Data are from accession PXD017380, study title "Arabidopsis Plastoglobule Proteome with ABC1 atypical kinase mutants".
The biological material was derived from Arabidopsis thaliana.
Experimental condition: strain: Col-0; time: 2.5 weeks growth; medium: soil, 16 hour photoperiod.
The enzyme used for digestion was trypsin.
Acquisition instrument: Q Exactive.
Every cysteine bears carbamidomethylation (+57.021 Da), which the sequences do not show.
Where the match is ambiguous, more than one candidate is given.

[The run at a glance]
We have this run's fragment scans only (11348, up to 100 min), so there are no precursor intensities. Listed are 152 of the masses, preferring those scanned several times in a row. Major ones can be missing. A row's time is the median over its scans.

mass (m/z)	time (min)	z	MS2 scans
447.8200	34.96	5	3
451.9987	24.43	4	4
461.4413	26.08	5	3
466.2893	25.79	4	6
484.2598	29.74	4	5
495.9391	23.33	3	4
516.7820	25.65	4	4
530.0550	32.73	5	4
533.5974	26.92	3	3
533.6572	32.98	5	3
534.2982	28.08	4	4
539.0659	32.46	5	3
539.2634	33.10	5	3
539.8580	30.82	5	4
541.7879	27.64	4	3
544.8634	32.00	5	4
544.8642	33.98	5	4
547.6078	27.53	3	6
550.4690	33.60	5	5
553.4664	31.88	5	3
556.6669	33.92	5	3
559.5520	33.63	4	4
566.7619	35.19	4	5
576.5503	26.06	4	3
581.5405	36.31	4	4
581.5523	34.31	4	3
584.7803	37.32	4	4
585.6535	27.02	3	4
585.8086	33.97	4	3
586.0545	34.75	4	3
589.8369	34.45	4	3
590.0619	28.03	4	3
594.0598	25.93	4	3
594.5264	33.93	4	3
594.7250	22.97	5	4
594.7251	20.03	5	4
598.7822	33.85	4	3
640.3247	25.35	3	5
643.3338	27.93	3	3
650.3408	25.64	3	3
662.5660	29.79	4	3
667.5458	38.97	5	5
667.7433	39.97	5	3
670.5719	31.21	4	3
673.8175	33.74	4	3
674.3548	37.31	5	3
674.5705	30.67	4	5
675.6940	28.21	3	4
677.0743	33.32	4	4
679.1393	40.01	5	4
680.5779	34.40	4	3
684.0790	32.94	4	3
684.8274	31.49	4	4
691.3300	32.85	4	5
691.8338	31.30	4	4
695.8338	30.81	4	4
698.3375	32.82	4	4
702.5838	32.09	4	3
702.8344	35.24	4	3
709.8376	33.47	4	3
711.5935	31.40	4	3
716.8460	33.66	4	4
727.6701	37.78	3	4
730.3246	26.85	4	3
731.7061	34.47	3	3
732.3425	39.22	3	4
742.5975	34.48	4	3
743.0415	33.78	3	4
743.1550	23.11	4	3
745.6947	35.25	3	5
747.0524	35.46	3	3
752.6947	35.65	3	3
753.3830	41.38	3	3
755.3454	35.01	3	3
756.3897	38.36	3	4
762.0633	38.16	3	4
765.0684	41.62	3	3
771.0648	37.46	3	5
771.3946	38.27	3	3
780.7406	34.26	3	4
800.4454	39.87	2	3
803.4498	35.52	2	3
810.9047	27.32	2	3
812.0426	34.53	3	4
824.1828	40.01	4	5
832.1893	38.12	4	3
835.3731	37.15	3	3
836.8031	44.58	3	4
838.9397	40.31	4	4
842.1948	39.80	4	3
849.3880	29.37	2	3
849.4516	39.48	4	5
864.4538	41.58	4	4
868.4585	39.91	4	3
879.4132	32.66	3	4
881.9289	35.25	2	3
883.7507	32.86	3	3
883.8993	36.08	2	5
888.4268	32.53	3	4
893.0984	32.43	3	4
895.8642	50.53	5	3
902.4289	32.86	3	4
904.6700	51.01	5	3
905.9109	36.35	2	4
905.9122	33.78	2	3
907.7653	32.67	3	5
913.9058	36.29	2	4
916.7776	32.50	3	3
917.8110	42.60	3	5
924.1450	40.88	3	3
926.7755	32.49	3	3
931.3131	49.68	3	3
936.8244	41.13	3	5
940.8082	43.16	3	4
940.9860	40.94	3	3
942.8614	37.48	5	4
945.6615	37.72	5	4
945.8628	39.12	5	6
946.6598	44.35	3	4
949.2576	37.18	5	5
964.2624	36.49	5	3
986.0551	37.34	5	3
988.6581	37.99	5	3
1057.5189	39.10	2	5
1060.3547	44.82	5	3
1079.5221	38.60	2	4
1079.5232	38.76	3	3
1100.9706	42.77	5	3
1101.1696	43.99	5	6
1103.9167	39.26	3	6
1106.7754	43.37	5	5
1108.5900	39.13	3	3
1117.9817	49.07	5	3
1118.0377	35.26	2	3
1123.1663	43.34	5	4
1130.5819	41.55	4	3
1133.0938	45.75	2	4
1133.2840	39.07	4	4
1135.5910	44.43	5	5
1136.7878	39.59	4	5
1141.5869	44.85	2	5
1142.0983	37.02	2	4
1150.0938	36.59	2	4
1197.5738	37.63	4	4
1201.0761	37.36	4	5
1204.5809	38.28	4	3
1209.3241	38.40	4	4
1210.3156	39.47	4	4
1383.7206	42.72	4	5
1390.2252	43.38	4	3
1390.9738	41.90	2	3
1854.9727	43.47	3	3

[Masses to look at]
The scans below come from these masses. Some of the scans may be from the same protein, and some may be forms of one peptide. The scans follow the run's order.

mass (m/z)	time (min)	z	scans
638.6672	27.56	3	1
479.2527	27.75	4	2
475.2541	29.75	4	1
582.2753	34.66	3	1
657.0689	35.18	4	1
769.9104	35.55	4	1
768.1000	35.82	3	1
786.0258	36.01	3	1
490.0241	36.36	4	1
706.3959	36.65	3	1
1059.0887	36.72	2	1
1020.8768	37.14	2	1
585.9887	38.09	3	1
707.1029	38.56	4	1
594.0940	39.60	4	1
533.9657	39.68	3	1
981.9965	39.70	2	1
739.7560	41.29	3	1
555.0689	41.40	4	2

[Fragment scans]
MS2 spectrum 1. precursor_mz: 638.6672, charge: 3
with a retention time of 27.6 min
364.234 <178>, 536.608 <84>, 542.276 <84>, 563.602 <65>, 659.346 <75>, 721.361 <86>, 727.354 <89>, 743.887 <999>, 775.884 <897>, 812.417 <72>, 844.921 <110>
Assigned peaks: 364.234 b3; 721.361 b11^2; 727.354 y11^2; 743.887 y12-CH4SO^2; 775.884 y12^2
Peptide call: LLHPHFRYTM[Oxidation]EINAR
Posterior probability: 0.60
Not ruled out: -
Source protein: Lipoxygenase 2, chloroplastic (LOX2, P38418), if the peptide is right

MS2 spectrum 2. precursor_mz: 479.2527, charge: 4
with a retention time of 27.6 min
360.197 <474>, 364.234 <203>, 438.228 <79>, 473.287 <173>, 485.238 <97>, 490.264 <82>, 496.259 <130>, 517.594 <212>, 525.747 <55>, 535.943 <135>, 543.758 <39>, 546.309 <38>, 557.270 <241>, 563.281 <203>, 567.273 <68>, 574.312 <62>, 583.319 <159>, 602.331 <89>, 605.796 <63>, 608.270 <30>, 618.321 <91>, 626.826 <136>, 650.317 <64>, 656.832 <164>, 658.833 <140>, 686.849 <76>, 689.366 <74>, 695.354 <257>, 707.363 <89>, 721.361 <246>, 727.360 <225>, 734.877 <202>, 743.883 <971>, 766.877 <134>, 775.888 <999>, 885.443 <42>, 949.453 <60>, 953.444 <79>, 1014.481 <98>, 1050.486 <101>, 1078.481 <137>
Assigned peaks: 360.197 y3; 364.234 b3; 438.228 b10^3; 473.287 y4; 485.238 y11^3; 517.594 y12^3; 563.281 y13^3; 574.312 b9-H2O^2; 583.319 b9^2; 602.331 y5; 626.826 y10-CH4SO^2; 650.317 y10-NH3^2; 656.832 b10^2; 658.833 y10^2; 721.361 b11^2; 727.360 y11^2; 743.883 y12-CH4SO^2; 766.877 y12-H2O^2; 775.888 y12^2
Peptide call: LLHPHFRYTM[Oxidation]EINAR
Posterior probability: 0.99
Not ruled out: -
Source protein: Lipoxygenase 2, chloroplastic (LOX2, P38418)

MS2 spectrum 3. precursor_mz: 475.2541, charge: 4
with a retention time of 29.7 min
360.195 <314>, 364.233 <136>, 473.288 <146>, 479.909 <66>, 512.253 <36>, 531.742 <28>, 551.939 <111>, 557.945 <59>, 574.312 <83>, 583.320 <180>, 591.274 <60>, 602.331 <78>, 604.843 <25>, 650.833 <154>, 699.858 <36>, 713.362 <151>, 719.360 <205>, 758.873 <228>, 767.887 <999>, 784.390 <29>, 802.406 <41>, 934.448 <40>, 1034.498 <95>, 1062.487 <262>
Relative to scan 2, this peptide measures about 15.99 Da lighter. Shared peaks include scan 2's b3, b9^2, y3, y4 and y5. Shifted by that mass, divided by the ion's charge: that scan's b11^2 to 713.362, y10^2 to 650.833, y11^2 to 719.360, y11^3 to 479.909, y12^2 to 767.887.
Assigned peaks: 360.195 y3; 364.233 b3; 473.288 y4; 479.909 y11^3; 512.253 y12^3; 557.945 y13^3; 574.312 b9-H2O^2; 583.320 b9^2; 602.331 y5; 650.833 y10^2; 713.362 b11^2; 719.360 y11^2; 758.873 y12-H2O^2; 767.887 y12^2; 802.406 internal PHFRYT
Peptide call: LLHPHFRYTMEINAR
Posterior probability: 0.99
Not ruled out: -
Source protein: Lipoxygenase 2, chloroplastic (LOX2, P38418)

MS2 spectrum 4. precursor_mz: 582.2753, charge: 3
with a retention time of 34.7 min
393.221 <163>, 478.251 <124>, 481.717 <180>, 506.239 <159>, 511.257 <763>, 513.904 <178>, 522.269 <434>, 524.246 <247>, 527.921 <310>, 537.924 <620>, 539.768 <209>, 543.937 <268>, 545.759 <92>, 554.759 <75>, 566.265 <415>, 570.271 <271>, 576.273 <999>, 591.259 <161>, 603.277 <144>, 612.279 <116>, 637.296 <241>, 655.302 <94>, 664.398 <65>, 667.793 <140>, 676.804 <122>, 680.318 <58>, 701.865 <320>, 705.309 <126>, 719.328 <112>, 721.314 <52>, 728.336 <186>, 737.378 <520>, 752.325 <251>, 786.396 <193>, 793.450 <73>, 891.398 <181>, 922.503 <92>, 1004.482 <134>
Assigned peaks: 393.221 y3; 506.239 b4; 511.257 y8^2; 522.269 y4; 543.937 y12^3; 545.759 b8-H2O^2; 554.759 b8^2; 566.265 internal FSW[Dioxidation]L; 576.273 precursor-H2O^3; 603.277 b9-H2O^2; 612.279 b9^2; 637.296 y5; 655.302 y10-NH3^2; 667.793 b10-H2O^2; 676.804 b10^2; 728.336 y11-H2O^2; 752.325 y6; 891.398 y7-NH3; 1004.482 y8-NH3
Peptide call: DRFSW[Dioxidation]LRDDEFAR
Posterior probability: 0.90
Not ruled out: -
Source protein: Lipoxygenase 2, chloroplastic (LOX2, P38418)

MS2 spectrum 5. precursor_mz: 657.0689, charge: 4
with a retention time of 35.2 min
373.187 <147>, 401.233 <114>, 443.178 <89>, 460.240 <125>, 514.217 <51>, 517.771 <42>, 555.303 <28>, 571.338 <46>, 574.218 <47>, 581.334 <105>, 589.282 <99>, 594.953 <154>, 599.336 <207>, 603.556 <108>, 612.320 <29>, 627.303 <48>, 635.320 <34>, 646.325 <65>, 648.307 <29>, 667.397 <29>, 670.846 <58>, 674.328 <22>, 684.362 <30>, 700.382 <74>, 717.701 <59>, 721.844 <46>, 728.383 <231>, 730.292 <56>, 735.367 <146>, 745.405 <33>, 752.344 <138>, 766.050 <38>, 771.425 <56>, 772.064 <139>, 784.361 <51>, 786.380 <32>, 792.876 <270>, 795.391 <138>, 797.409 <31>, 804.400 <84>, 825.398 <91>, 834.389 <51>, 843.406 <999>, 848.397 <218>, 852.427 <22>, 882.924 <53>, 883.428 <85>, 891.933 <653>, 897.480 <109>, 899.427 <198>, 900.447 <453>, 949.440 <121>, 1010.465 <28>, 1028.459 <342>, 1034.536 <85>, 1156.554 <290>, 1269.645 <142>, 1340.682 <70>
Assigned peaks: 401.233 b3; 443.178 internal PTED; 460.240 y4; 514.217 internal PTDEA; 571.338 a5; 581.334 b5-H2O; 589.282 y5; 594.953 y15^3; 599.336 b5; 627.303 internal PTDEAL; 635.320 y10^2; 670.846 y11^2; 700.382 a6; 728.383 b6; 735.367 y12^2; 752.344 y6; 784.361 y13-NH3^2; 792.876 y13^2; 825.398 b7-H2O; 834.389 y14-H2O^2; 843.406 b7; 882.924 y15-H2O^2; 883.428 y15-NH3^2; 891.933 y15^2; 899.427 y7; 949.440 y16^2; 1010.465 y8-H2O; 1028.459 y8; 1156.554 y9; 1269.645 y10; 1340.682 y11
Peptide call: IRMPTEDPTDEALKEFYESPEK
Posterior probability: 0.99
Not ruled out: -
Source protein: Lipoxygenase 2, chloroplastic (LOX2, P38418)

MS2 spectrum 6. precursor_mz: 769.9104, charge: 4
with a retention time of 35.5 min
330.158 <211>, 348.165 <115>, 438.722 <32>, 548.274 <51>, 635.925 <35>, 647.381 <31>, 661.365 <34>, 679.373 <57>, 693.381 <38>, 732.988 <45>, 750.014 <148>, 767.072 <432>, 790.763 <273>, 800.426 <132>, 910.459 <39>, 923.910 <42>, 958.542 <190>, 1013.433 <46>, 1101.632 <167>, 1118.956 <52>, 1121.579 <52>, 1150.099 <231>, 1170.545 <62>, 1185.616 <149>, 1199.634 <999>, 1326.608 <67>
Assigned peaks: 548.274 internal PYSIS; 661.365 y6-H2O; 679.373 y6; 767.072 b23^3; 1101.632 b11; 1121.579 b22^2; 1150.099 b23^2; 1199.634 b24^2
Peptide call: AGAGVVKYELLKPTSEHGVTGM[Oxidation]GVPYSISI
Posterior probability: 0.60
Not ruled out: -
Source protein: Lipoxygenase 2, chloroplastic (LOX2, P38418), if the peptide is right

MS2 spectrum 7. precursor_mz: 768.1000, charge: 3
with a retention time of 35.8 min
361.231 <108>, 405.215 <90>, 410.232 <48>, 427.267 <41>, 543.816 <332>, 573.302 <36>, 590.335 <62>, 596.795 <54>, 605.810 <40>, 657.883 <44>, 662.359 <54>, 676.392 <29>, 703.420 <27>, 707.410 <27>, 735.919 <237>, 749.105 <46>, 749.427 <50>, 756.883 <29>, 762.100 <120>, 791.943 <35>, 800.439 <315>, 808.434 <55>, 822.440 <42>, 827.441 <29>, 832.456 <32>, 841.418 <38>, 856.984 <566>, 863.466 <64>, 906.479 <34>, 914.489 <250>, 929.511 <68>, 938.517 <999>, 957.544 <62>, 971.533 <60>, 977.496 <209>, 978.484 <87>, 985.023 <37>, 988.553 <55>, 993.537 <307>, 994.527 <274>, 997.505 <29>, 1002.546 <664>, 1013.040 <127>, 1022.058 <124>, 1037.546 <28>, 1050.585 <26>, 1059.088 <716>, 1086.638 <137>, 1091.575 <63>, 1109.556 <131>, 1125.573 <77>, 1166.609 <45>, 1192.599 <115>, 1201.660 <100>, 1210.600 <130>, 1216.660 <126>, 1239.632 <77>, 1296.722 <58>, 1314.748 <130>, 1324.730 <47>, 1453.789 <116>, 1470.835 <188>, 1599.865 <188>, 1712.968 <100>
Assigned peaks: 405.215 internal LQY; 427.267 b4; 543.816 y9^2; 573.302 b5-NH3; 590.335 b5; 657.883 y11^2; 703.420 b6; 707.410 y12^2; 735.919 y13^2; 762.100 precursor-H2O^3; 791.943 y14-NH3^2; 800.439 y14^2; 808.434 b14^2; 832.456 b7; 856.984 y15^2; 906.479 b16-NH3^2; 929.511 y16-H2O^2; 938.517 y16^2; 971.533 b17^2; 988.553 b9; 993.537 y17-H2O^2; 1002.546 y17^2; 1013.040 b18-H2O^2; 1022.058 b18^2; 1050.585 y18-NH3^2; 1059.088 y18^2; 1086.638 y9; 1201.660 y10; 1216.660 b11; 1296.722 y11-H2O; 1314.748 y11; 1453.789 y13-NH3; 1470.835 y13; 1599.865 y14; 1712.968 y15
Peptide call: GKLQYLEGVIDERNVNITLK
Posterior probability: 0.99
Not ruled out: -
Source protein: Lipoxygenase 2, chloroplastic (LOX2, P38418)

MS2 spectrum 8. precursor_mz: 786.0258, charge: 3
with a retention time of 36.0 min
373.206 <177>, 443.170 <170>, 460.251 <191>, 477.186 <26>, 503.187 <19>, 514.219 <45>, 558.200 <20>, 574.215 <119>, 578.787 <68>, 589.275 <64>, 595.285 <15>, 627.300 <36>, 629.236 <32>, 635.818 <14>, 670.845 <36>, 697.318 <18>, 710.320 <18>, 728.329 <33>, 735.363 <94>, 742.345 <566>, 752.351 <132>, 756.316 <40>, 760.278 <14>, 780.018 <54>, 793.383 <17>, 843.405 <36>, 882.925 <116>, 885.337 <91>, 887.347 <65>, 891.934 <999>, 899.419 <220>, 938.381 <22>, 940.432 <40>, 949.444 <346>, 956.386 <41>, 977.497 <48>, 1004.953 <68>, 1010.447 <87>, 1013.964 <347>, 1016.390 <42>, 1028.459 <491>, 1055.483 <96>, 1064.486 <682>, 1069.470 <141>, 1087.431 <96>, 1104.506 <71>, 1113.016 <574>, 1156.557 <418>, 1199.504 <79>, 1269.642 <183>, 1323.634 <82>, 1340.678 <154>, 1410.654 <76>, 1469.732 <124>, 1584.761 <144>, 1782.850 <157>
Compared with scan 5, the neutral mass is about 269.19 Da lighter. The peaks in common include that scan's y8, y9, y10, y11, y11^2, y12^2, y15^2 and y16^2. Moved by the same mass: that scan's b7 to 574.215 (b5 here).
Assigned peaks: 373.206 y3; 514.219 internal PTDEA; 574.215 b5; 578.787 y9^2; 627.300 internal PTDEAL; 670.845 y11^2; 735.363 y12^2; 742.345 y19^3; 752.351 y6; 780.018 precursor-H2O^3; 843.405 y14^2; 882.925 y15-H2O^2; 887.347 b8; 891.934 y15^2; 899.419 y7; 940.432 y16-H2O^2; 949.444 y16^2; 1004.953 y17-H2O^2; 1010.447 y8-H2O; 1013.964 y17^2; 1016.390 b9; 1028.459 y8; 1055.483 y18-H2O^2; 1064.486 y18^2; 1087.431 b10; 1104.506 y19-NH3^2; 1113.016 y19^2; 1156.557 y9; 1269.642 y10; 1323.634 y11-NH3; 1340.678 y11; 1469.732 y12; 1584.761 y13; 1782.850 y15
Peptide call: MPTEDPTDEALKEFYESPEK
Posterior probability: 0.99
Not ruled out: -
Source protein: Lipoxygenase 2, chloroplastic (LOX2, P38418)

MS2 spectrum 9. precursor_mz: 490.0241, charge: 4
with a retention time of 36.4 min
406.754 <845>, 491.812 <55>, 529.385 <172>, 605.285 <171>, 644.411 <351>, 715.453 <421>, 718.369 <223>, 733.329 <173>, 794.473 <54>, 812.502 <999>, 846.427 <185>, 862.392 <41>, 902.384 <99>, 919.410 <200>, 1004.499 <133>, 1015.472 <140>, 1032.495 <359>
Assigned peaks: 406.754 y7^2; 491.812 y9^2; 529.385 y4; 605.285 internal WRFD; 644.411 y5; 715.453 y6; 718.369 b5; 812.502 y7; 846.427 b6; 1004.499 a8; 1015.472 b8-NH3; 1032.495 b8
Peptide call: LWRFDQEGLPADLIKR
Posterior probability: 0.99
Not ruled out: -
Source protein: Lipoxygenase 2, chloroplastic (LOX2, P38418)

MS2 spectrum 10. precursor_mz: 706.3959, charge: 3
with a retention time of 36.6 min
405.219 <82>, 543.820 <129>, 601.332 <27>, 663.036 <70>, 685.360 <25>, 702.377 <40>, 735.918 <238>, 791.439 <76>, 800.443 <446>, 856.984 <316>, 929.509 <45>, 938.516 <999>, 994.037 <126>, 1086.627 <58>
Compared with scan 7, the neutral mass is about 185.11 Da lighter. Recurring here: scan 7's y9, y9^2, y13^2, y14^2, y15^2 and y16^2. Shifted by that mass: that scan's b5 to 405.219 (b3 here).
Assigned peaks: 405.219 b3; 543.820 y9^2; 601.332 y10^2; 735.918 y13^2; 791.439 y14-H2O^2; 800.443 y14^2; 856.984 y15^2; 929.509 y16-H2O^2; 938.516 y16^2; 994.037 y17-NH3^2; 1086.627 y9
Peptide call: LQYLEGVIDERNVNITLK
Posterior probability: 0.90
Not ruled out: -
Source protein: Lipoxygenase 2, chloroplastic (LOX2, P38418)

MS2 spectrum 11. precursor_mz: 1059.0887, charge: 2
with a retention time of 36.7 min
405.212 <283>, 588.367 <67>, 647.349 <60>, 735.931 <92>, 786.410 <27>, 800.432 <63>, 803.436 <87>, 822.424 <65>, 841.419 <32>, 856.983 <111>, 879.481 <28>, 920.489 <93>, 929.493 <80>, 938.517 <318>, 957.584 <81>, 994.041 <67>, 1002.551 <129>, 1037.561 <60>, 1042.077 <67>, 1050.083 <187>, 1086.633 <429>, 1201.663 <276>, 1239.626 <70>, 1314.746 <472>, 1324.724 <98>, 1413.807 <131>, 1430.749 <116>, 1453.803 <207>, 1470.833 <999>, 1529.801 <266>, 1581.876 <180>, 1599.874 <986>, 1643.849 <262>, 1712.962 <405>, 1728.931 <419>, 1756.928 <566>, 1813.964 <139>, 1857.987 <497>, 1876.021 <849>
Same neutral mass as scan 10, at another charge and at about the same time. The peaks in common include scan 10's b3, y9, y13^2, y14^2, y15^2 and y16^2.
Assigned peaks: 405.212 b3; 588.367 y5; 647.349 b5; 735.931 y13^2; 786.410 b7-NH3; 800.432 y14^2; 803.436 b7; 822.424 b14^2; 856.983 y15^2; 920.489 b16-H2O^2; 929.493 b16^2; 938.517 y16^2; 957.584 y8; 994.041 y17-NH3^2; 1002.551 y17^2; 1050.083 precursor-H2O^2; 1086.633 y9; 1201.663 y10; 1314.746 y11; 1413.807 y12; 1430.749 b12; 1453.803 y13-NH3; 1470.833 y13; 1529.801 b13; 1581.876 y14-H2O; 1599.874 y14; 1643.849 b14; 1712.962 y15; 1728.931 a15; 1756.928 b15; 1857.987 b16; 1876.021 y16
Peptide call: LQYLEGVIDERNVNITLK
Posterior probability: 0.99
Not ruled out: -
Source protein: Lipoxygenase 2, chloroplastic (LOX2, P38418)

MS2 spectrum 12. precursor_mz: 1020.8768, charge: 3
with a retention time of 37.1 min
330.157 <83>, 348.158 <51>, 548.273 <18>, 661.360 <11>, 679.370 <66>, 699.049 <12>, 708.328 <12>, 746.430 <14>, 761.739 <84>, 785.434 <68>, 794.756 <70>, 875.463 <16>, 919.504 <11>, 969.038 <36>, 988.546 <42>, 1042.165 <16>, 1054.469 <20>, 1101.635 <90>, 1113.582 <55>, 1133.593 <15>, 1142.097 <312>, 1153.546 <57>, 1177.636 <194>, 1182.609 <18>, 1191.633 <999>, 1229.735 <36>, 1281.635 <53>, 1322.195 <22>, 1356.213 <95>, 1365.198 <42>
Assigned peaks: 348.158 internal PYS; 548.273 internal PYSIS; 661.360 y6-H2O; 679.370 y6; 746.430 b8; 875.463 b9; 919.504 b18^2; 969.038 b19^2; 988.546 b10; 1101.635 b11; 1113.582 b22^2; 1133.593 b23-NH3^2; 1142.097 b23^2; 1182.609 b24-H2O^2; 1191.633 b24^2; 1229.735 b12; 1356.213 b27-H2O^2; 1365.198 b27^2
Peptide call: AGAGVVKYELLKPTSEHGVTGMGVPYSISI
Posterior probability: 0.90
Not ruled out: -
Source protein: Lipoxygenase 2, chloroplastic (LOX2, P38418)

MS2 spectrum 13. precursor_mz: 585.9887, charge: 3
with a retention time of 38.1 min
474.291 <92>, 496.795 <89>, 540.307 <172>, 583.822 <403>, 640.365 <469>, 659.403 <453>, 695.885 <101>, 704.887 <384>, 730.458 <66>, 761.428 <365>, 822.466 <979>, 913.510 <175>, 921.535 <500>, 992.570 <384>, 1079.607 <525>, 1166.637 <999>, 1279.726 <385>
Assigned peaks: 496.795 y8^2; 540.307 y9^2; 583.822 y10^2; 640.365 y11^2; 659.403 y5; 695.885 y12-H2O^2; 704.887 y12^2; 761.428 y13^2; 822.466 y6; 921.535 y7; 992.570 y8; 1079.607 y9; 1166.637 y10; 1279.726 y11
Peptide call: YALELSSAVYGKLWR
Posterior probability: 0.99
Not ruled out: -
Source protein: Lipoxygenase 2, chloroplastic (LOX2, P38418)

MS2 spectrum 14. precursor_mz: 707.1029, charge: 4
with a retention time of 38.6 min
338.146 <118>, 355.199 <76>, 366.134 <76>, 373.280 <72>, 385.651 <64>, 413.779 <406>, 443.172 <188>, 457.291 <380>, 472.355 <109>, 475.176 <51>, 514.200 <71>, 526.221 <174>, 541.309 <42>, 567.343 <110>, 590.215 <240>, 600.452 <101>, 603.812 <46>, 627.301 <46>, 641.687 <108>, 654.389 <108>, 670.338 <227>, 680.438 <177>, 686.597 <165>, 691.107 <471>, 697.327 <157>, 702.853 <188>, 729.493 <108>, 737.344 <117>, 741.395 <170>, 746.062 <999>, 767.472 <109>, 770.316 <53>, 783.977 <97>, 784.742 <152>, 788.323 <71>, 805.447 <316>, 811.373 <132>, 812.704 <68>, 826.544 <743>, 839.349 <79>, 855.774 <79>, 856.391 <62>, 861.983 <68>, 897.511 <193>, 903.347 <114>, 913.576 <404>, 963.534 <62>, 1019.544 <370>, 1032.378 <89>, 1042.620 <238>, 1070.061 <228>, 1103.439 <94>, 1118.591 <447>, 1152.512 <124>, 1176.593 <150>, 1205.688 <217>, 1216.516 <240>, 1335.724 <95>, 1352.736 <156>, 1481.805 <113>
Assigned peaks: 355.199 internal PEK; 373.280 y3; 413.779 y7^2; 457.291 y8^2; 472.355 y4; 526.221 b5-CH4SO; 590.215 b5; 600.452 y5; 627.301 internal PTDEAL; 641.687 y16^3; 680.438 internal PEKVLL; 691.107 precursor-CH4SO^4; 702.853 precursor-NH3^4; 729.493 y6; 741.395 y12^2; 746.062 y19^3; 770.316 b7-H2O; 788.323 b7; 805.447 y13^2; 826.544 y7; 839.349 b8-CH4SO; 861.983 y14^2; 897.511 y15^2; 903.347 b8; 913.576 y8; 1019.544 y17^2; 1032.378 b9; 1042.620 y9; 1070.061 y18^2; 1103.439 b10; 1118.591 y19^2; 1152.512 b11-CH4SO; 1205.688 y10; 1216.516 b11; 1335.724 y11-NH3; 1352.736 y11; 1481.805 y12
Peptide call: M[Oxidation]PTEDPTDEALKEFYESPEKVLLK
Posterior probability: 0.99
Not ruled out: -
Source protein: Lipoxygenase 2, chloroplastic (LOX2, P38418)

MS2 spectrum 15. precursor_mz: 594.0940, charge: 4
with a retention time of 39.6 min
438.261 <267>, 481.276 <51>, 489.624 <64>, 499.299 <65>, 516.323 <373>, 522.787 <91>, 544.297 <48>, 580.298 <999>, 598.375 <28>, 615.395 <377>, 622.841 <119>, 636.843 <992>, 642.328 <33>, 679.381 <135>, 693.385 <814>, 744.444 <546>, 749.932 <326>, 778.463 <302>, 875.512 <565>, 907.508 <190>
Assigned peaks: 438.261 y7^2; 489.624 y12^3; 499.299 b4-NH3; 522.787 b8^2; 580.298 b9^2; 598.375 y5-NH3; 615.395 y5; 636.843 b10^2; 693.385 b11^2; 744.444 b6; 749.932 b12^2; 778.463 y6; 875.512 y7; 907.508 b7
Peptide call: RLFVLDYHDLLLPYVNKVR
Posterior probability: 0.99
Not ruled out: -
Source protein: Lipoxygenase 2, chloroplastic (LOX2, P38418)

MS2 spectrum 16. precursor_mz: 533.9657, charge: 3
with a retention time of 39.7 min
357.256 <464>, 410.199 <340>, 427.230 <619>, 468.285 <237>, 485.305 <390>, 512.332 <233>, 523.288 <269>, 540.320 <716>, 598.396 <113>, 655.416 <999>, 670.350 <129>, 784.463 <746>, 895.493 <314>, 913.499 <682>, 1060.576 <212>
Assigned peaks: 357.256 y3; 410.199 b4-NH3; 427.230 b4; 468.285 y4-NH3; 485.305 y4; 523.288 b5-NH3; 540.320 b5; 598.396 y5; 655.416 y6; 670.350 b6-NH3; 784.463 y7; 895.493 y8-H2O; 913.499 y8; 1060.576 y9
Peptide call: AIQNLFEEGIQLPK
Posterior probability: 0.99
Not ruled out: -
Source protein: Lipoxygenase 2, chloroplastic (LOX2, P38418)

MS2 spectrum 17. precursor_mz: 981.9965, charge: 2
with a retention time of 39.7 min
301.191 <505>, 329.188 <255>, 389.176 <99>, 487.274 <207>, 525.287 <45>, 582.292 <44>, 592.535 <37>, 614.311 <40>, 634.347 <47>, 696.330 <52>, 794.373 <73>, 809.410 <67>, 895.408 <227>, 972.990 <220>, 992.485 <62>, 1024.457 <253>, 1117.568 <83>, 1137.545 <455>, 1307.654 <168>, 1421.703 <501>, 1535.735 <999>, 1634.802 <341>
Assigned peaks: 301.191 y3; 329.188 b3; 487.274 y4; 582.292 b6-NH3; 634.347 y5; 696.330 b8-NH3; 794.373 y6; 809.410 b9-NH3; 895.408 y7; 972.990 precursor-H2O^2; 1024.457 y8; 1137.545 y9; 1307.654 y11; 1421.703 y13; 1535.735 y14; 1634.802 y15
Peptide call: QSLVNGGGIIETCFWPGK
Posterior probability: 0.99
Not ruled out: -
Source protein: Lipoxygenase 2, chloroplastic (LOX2, P38418)

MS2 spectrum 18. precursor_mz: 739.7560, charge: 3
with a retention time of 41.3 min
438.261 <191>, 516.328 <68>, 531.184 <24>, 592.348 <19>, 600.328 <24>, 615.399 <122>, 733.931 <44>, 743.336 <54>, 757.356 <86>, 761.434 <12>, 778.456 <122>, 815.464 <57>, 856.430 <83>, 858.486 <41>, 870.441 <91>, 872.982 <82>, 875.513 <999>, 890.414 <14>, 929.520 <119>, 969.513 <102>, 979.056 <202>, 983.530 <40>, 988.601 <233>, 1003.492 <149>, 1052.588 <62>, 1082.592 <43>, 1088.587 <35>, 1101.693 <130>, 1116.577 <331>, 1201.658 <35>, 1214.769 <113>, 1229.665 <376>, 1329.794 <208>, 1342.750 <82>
Against scan 15, the neutral mass is about 156.10 Da lighter. Shared peaks include scan 15's y5, y6, y7 and y7^2.
Assigned peaks: 438.261 y7^2; 516.328 y4; 531.184 internal DYHD; 615.399 y5; 733.931 y12^2; 761.434 y6-NH3; 778.456 y6; 815.464 y13^2; 858.486 y7-NH3; 872.982 y14^2; 875.513 y7; 929.520 y15^2; 979.056 y16^2; 988.601 y8; 1003.492 b8; 1052.588 y17^2; 1088.587 a9; 1101.693 y9; 1116.577 b9; 1214.769 y10; 1229.665 b10; 1329.794 y11; 1342.750 b11
Peptide call: LFVLDYHDLLLPYVNKVR
Posterior probability: 0.99
Not ruled out: -
Source protein: Lipoxygenase 2, chloroplastic (LOX2, P38418)

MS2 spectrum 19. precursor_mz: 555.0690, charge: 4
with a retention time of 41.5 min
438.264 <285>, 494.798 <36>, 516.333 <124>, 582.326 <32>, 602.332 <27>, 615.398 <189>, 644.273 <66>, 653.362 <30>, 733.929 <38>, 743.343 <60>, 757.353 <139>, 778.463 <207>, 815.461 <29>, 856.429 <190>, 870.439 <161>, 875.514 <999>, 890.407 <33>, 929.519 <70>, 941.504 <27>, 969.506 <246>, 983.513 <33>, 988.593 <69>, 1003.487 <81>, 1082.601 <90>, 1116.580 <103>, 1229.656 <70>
The same neutral mass as scan 18, at another charge and at about the same time. Recurring here: scan 18's y5, y6, y7, y7^2, y8, y12^2, y13^2 and y15^2.
Assigned peaks: 438.264 y7^2; 494.798 y8^2; 516.333 y4; 582.326 y14^3; 602.332 internal PYVNK; 615.398 y5; 733.929 y12^2; 778.463 y6; 815.461 y13^2; 870.439 b7-H2O; 875.514 y7; 929.519 y15^2; 988.593 y8; 1003.487 b8; 1116.580 b9; 1229.656 b10
Peptide call: LFVLDYHDLLLPYVNKVR
Posterior probability: 0.99
Not ruled out: -
Source protein: Lipoxygenase 2, chloroplastic (LOX2, P38418)

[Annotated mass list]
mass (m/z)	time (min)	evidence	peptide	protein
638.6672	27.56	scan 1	LLHPHFRYTM[Oxidation]EINAR (uncertain)	LOX2, if the peptide is right
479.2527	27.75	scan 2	LLHPHFRYTM[Oxidation]EINAR	LOX2
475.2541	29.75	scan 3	LLHPHFRYTMEINAR	LOX2
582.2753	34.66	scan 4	DRFSW[Dioxidation]LRDDEFAR	LOX2
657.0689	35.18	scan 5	IRMPTEDPTDEALKEFYESPEK	LOX2
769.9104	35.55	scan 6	AGAGVVKYELLKPTSEHGVTGM[Oxidation]GVPYSISI (uncertain)	LOX2, if the peptide is right
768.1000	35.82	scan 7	GKLQYLEGVIDERNVNITLK	LOX2
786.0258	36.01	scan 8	MPTEDPTDEALKEFYESPEK	LOX2
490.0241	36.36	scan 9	LWRFDQEGLPADLIKR	LOX2
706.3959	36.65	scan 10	LQYLEGVIDERNVNITLK	LOX2
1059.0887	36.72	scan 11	LQYLEGVIDERNVNITLK	LOX2
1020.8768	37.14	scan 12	AGAGVVKYELLKPTSEHGVTGMGVPYSISI	LOX2
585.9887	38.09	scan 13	YALELSSAVYGKLWR	LOX2
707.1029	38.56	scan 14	M[Oxidation]PTEDPTDEALKEFYESPEKVLLK	LOX2
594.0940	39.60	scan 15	RLFVLDYHDLLLPYVNKVR	LOX2
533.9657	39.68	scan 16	AIQNLFEEGIQLPK	LOX2
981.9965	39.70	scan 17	QSLVNGGGIIETCFWPGK	LOX2
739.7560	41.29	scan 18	LFVLDYHDLLLPYVNKVR	LOX2
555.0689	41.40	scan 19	LFVLDYHDLLLPYVNKVR	LOX2

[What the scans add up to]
- Scans 2, 3, 4, 5, 7, 8, 9, 10, 11, 12, 13, 14, 15, 16, 17, 18 and 19: 14 peptides of Lipoxygenase 2, chloroplastic (LOX2, P38418). These scans cover residues 343-356, 390-402, 460-478, 582-596, 599-644, 769-794, 845-864 and 867-896 of its 896 residues. Scans 1 and 6 may belong here too.